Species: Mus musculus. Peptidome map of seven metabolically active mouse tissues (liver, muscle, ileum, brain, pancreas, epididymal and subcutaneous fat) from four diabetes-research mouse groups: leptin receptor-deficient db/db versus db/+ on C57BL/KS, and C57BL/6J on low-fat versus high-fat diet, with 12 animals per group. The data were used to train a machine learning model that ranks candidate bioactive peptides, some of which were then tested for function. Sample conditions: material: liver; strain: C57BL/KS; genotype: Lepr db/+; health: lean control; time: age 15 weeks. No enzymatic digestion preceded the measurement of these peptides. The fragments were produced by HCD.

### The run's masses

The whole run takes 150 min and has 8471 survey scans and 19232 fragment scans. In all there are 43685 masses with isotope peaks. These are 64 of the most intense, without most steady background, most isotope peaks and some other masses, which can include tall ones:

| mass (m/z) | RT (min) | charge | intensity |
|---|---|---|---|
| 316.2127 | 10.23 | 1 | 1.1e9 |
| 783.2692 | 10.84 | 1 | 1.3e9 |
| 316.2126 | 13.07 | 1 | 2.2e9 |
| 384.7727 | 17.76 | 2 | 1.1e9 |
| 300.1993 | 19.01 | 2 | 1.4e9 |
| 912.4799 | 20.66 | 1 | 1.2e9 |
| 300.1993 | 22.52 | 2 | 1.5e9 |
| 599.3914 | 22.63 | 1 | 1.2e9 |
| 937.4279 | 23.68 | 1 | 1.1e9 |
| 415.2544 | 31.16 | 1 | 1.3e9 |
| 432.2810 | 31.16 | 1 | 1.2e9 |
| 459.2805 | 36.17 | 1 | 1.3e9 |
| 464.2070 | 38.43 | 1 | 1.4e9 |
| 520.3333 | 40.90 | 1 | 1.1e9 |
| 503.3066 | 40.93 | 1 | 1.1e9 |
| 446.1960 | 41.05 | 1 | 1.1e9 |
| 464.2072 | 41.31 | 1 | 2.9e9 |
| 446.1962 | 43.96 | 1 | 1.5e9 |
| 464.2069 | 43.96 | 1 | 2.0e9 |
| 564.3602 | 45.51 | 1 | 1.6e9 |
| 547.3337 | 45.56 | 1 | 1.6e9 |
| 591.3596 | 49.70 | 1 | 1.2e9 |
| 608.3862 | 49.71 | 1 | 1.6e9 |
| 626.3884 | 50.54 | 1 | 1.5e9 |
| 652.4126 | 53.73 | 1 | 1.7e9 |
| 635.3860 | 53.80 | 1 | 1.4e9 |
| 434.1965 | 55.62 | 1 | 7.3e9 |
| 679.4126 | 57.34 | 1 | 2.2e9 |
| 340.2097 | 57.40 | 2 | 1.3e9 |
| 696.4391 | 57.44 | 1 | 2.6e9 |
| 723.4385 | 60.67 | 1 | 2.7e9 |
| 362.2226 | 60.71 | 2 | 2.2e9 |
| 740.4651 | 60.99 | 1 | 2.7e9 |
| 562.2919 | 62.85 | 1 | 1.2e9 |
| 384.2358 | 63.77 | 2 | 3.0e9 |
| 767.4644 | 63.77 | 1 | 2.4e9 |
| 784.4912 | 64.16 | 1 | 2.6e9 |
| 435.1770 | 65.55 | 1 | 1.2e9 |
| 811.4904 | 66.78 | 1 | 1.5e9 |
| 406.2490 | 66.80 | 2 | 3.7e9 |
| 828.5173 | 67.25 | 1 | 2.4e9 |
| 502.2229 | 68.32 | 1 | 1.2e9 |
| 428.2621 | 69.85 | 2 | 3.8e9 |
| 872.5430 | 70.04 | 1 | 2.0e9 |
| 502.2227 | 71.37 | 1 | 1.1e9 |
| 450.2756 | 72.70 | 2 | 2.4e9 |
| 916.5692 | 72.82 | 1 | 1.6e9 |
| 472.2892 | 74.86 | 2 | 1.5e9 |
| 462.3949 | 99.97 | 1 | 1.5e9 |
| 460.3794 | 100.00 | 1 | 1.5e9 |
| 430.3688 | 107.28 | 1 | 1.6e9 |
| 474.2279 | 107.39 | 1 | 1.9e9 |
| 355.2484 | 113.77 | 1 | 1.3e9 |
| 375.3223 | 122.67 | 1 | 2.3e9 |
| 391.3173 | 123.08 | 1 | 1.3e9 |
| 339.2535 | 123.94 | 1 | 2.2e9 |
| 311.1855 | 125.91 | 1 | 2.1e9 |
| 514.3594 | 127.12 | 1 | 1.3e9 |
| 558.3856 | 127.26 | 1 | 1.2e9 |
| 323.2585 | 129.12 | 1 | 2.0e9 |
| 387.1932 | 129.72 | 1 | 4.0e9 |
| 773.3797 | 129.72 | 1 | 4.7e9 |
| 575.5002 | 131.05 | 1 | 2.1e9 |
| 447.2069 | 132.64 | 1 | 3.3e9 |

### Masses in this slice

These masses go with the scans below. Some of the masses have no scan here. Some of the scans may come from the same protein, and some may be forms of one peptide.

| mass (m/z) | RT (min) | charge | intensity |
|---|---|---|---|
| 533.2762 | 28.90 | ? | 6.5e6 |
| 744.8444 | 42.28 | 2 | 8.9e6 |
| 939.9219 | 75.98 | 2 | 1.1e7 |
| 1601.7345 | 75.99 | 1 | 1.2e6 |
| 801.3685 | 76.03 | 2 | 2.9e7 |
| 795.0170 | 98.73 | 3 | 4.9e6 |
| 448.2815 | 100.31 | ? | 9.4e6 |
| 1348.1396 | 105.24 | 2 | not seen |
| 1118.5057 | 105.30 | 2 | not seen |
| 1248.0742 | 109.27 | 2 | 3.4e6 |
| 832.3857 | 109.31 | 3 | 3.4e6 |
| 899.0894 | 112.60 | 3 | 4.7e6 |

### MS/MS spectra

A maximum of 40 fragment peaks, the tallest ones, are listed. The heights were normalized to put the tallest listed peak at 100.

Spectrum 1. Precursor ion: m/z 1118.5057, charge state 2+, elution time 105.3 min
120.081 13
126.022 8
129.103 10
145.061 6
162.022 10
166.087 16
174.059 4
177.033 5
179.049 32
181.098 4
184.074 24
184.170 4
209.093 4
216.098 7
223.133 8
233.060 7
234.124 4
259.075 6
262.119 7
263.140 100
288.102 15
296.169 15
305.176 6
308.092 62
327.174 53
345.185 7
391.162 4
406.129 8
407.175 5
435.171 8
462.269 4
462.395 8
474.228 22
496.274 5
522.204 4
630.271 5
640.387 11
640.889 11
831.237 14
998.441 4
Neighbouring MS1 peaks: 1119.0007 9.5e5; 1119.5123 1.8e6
Ion assignments: 120.081 (immonium F) | 166.087 (y1) | 174.059 (b1) | 263.140 (y2) | 288.102 (b2) | 391.162 (internal-ENF) | 407.175 (a3) | 435.171 (b3) | 522.204 (b4) | 998.441 (b8)
Putative peptide: [Acetyl]-MNFSGKYQLQSQENFEPF, probability 90%

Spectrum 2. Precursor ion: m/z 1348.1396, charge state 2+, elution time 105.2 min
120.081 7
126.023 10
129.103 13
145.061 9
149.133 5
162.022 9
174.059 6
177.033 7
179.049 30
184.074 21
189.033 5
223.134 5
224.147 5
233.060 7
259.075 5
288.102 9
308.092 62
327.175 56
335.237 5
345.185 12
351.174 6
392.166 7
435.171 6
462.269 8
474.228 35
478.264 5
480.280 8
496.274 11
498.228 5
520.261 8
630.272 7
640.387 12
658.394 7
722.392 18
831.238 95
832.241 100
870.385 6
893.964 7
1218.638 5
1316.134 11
Compared with scan 1, the neutral mass is about 459.27 Da heavier. The peaks in common include that scan's b1, b2 and b3. Moved by the same mass: scan 1's y2 to 722.392 (y6 here).
Ion assignments: 120.081 (immonium F) | 174.059 (b1) | 288.102 (b2) | 435.171 (b3) | 658.394 (y6-CH4SO) | 722.392 (y6) | 870.385 (b7) | 1316.134 (precursor-CH4SO 2+)
Putative peptide: [Acetyl]-MNFSGKYQLQSQENFEPFM[Oxidation]KAI, probability 90%

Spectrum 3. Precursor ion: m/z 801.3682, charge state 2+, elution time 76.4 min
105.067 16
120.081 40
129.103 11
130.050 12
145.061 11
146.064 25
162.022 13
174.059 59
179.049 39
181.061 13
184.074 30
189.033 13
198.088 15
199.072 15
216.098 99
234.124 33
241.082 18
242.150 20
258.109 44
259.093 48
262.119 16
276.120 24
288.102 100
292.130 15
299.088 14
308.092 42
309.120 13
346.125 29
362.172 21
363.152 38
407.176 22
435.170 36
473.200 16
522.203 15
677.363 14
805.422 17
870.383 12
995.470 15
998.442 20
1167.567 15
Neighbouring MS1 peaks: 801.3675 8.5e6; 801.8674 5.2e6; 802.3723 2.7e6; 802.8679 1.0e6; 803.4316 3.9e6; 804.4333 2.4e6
Compared with scan 1, this peptide measures about 634.27 Da lighter. The peaks in common include that scan's b1, b2, b3, b4 and b8.
Ion assignments: 120.081 (immonium F) | 130.050 (y1-H2O) | 145.061 (internal-SG) | 146.064 (a1) | 174.059 (b1) | 198.088 (internal-QS-H2O) | 216.098 (internal-QS) | 234.124 (internal-NF-CO) | 242.150 (internal-QL) | 258.109 (y2-H2O) | 259.093 (y2-NH3) | 262.119 (internal-NF) | 276.120 (y2) | 288.102 (b2) | 292.130 (internal-YQ) | 346.125 (y3-NH3) | 363.152 (y3) | 407.176 (a3) | 435.170 (b3) | 473.200 (y4-H2O) | 522.203 (b4) | 870.383 (b7) | 998.442 (b8) | 1167.567 (y10)
Putative peptide: [Acetyl]-MNFSGKYQLQSQE, probability 99%

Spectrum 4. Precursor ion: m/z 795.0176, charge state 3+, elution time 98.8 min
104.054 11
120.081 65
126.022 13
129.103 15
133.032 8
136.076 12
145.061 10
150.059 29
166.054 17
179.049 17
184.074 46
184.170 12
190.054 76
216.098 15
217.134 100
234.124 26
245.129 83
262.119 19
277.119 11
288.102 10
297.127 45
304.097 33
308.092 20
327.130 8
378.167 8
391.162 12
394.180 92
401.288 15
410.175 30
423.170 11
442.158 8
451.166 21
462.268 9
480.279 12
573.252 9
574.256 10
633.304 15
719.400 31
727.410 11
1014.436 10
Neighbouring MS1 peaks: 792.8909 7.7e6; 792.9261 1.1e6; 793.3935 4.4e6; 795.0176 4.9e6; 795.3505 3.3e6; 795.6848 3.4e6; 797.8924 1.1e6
Ion assignments: 104.054 (immonium M) | 120.081 (immonium F) | 136.076 (immonium Y) | 145.061 (internal-SG) | 150.059 (y1) | 190.054 (b1) | 216.098 (internal-QS) | 217.134 (internal-PF-CO) | 234.124 (internal-NF-CO) | 245.129 (internal-PF) | 262.119 (internal-NF) | 277.119 (internal-FE) | 297.127 (y2) | 304.097 (b2) | 391.162 (internal-ENF) | 394.180 (y3) | 423.170 (a3) | 451.166 (b3) | 1014.436 (b8)
Putative peptide: [Acetyl]-M[Oxidation]NFSGKYQLQSQENFEPFM, probability 90%

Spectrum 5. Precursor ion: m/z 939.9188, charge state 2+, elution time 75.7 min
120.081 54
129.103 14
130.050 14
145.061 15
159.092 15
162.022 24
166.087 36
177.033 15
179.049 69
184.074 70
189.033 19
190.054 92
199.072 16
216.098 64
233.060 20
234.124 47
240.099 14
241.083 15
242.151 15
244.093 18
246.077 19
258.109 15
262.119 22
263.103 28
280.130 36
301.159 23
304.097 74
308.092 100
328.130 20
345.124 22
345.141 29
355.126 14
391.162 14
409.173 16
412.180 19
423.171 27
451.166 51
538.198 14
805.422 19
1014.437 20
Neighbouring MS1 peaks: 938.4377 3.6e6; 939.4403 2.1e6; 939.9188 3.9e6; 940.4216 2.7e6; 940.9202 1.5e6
Against scan 4, this peptide measures about 504.21 Da lighter. The peaks in common include that scan's b1, b2, b3 and b8.
Ion assignments: 120.081 (immonium F) | 166.087 (y1) | 190.054 (b1) | 240.099 (b2-CH4SO) | 262.119 (y2-H2O) | 263.103 (y2-NH3) | 280.130 (y2) | 304.097 (b2) | 345.141 (internal-SQE) | 391.162 (y3-H2O) | 409.173 (y3) | 423.171 (a3) | 451.166 (b3) | 538.198 (b4) | 1014.437 (b8)
Putative peptide: [Acetyl]-M[Oxidation]NFSGKYQLQSQENF, probability 99%

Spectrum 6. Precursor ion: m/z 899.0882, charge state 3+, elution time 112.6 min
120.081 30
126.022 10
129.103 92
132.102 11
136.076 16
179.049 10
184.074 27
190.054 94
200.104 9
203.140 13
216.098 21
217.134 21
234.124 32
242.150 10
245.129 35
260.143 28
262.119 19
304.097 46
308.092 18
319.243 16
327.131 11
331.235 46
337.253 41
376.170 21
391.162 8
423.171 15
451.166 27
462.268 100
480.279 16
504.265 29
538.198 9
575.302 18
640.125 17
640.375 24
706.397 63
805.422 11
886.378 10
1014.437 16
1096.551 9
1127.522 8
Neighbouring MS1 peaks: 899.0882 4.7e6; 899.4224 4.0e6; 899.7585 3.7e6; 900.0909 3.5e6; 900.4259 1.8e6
Compared with scan 4, the neutral mass is about 312.21 Da heavier. Shared peaks include scan 4's b1, b2, b3 and b8. Shifted by that mass: that scan's y3 to 706.397 (y6 here).
Ion assignments: 120.081 (immonium F) | 132.102 (y1) | 136.076 (immonium Y) | 190.054 (b1) | 203.140 (y2) | 216.098 (internal-QS) | 217.134 (internal-PF-CO) | 234.124 (internal-NF-CO) | 242.150 (internal-QL) | 245.129 (internal-PF) | 260.143 (internal-MK) | 262.119 (internal-NF) | 304.097 (b2) | 331.235 (y3) | 376.170 (internal-PFM) | 391.162 (internal-ENF) | 423.171 (a3) | 451.166 (b3) | 504.265 (internal-PFMK) | 538.198 (b4) | 575.302 (internal-PFMKA) | 706.397 (y6) | 886.378 (b7) | 1014.437 (b8) | 1096.551 (y9) | 1127.522 (b9)
Putative peptide: [Acetyl]-M[Oxidation]NFSGKYQLQSQENFEPFMKAI, probability 99%

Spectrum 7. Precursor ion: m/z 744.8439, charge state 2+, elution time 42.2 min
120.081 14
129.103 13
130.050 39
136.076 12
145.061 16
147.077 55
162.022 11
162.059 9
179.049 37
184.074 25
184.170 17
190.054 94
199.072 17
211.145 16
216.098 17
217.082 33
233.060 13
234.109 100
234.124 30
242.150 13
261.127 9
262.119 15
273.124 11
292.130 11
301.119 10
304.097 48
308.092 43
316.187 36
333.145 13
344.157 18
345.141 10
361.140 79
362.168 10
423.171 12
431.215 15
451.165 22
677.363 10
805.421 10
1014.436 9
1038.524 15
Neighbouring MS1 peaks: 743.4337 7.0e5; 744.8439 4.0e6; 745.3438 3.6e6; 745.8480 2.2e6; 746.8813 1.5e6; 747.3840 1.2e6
Against scan 5, this peptide measures about 390.15 Da lighter. The peaks in common include that scan's b1, b2, b3 and b8.
Ion assignments: 120.081 (immonium F) | 130.050 (y1-NH3) | 136.076 (immonium Y) | 145.061 (internal-SG) | 147.077 (y1) | 162.059 (a1) | 190.054 (b1) | 216.098 (y2-H2O) | 217.082 (y2-NH3) | 234.109 (y2) | 234.124 (internal-NF-CO) | 242.150 (internal-QL) | 262.119 (internal-NF) | 292.130 (internal-YQ) | 304.097 (b2) | 344.157 (y3-H2O) | 345.141 (y3-NH3) | 362.168 (y3) | 423.171 (a3) | 451.165 (b3) | 1014.436 (b8) | 1038.524 (y9)
Putative peptide: [Acetyl]-M[Oxidation]NFSGKYQLQSQ, probability 99%

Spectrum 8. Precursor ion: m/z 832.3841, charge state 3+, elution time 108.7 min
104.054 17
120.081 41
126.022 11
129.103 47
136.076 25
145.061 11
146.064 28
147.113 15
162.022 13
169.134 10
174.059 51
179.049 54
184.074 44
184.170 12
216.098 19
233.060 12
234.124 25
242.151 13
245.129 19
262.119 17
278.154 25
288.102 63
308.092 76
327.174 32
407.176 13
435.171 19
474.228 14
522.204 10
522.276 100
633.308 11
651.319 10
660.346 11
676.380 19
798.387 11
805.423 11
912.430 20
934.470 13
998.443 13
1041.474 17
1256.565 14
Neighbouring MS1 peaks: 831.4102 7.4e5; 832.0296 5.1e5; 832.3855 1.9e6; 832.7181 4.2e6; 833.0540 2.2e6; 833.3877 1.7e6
Relative to scan 1, the neutral mass is about 259.13 Da heavier. The peaks in common include scan 1's b1, b2, b3, b4 and b8. Shifted by that mass: that scan's y2 to 522.276 (y4 here).
Ion assignments: 104.054 (immonium M) | 120.081 (immonium F) | 129.103 (y1-H2O) | 136.076 (immonium Y) | 145.061 (internal-SG) | 146.064 (a1) | 147.113 (y1) | 174.059 (b1) | 216.098 (internal-QS) | 234.124 (internal-NF-CO) | 242.151 (internal-QL) | 245.129 (internal-PF) | 262.119 (internal-NF) | 278.154 (y2) | 288.102 (b2) | 407.176 (a3) | 435.171 (b3) | 522.204 (b4) | 522.276 (y4) | 633.308 (y5-H2O) | 651.319 (y5) | 798.387 (y6) | 912.430 (y7) | 998.443 (b8) | 1041.474 (y8) | 1256.565 (y10)
Putative peptide: [Acetyl]-MNFSGKYQLQSQENFEPFMK, probability 99%

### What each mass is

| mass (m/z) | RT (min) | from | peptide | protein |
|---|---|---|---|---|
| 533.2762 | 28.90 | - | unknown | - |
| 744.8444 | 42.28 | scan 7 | [Acetyl]-M[Oxidation]NFSGKYQLQSQ | Fabp1 |
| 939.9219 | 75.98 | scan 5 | [Acetyl]-M[Oxidation]NFSGKYQLQSQENF | Fabp1 |
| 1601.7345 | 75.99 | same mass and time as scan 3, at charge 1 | [Acetyl]-MNFSGKYQLQSQE | Fabp1 |
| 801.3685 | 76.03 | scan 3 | [Acetyl]-MNFSGKYQLQSQE | Fabp1 |
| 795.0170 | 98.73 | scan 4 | [Acetyl]-M[Oxidation]NFSGKYQLQSQENFEPFM | Fabp1 |
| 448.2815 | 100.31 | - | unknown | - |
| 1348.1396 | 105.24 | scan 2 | [Acetyl]-MNFSGKYQLQSQENFEPFM[Oxidation]KAI | Fabp1 |
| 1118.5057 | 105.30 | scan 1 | [Acetyl]-MNFSGKYQLQSQENFEPF | Fabp1 |
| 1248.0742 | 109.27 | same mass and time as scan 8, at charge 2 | [Acetyl]-MNFSGKYQLQSQENFEPFMK | Fabp1 |
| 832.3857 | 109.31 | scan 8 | [Acetyl]-MNFSGKYQLQSQENFEPFMK | Fabp1 |
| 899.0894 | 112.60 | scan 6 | [Acetyl]-M[Oxidation]NFSGKYQLQSQENFEPFMKAI | Fabp1 |

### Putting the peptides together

- Scans 1, 2, 3, 4, 5, 6, 7 and 8: 7 peptides of Fatty acid-binding protein, liver (Fabp1, P12710). These scans cover residues 1-22 of its 127 residues.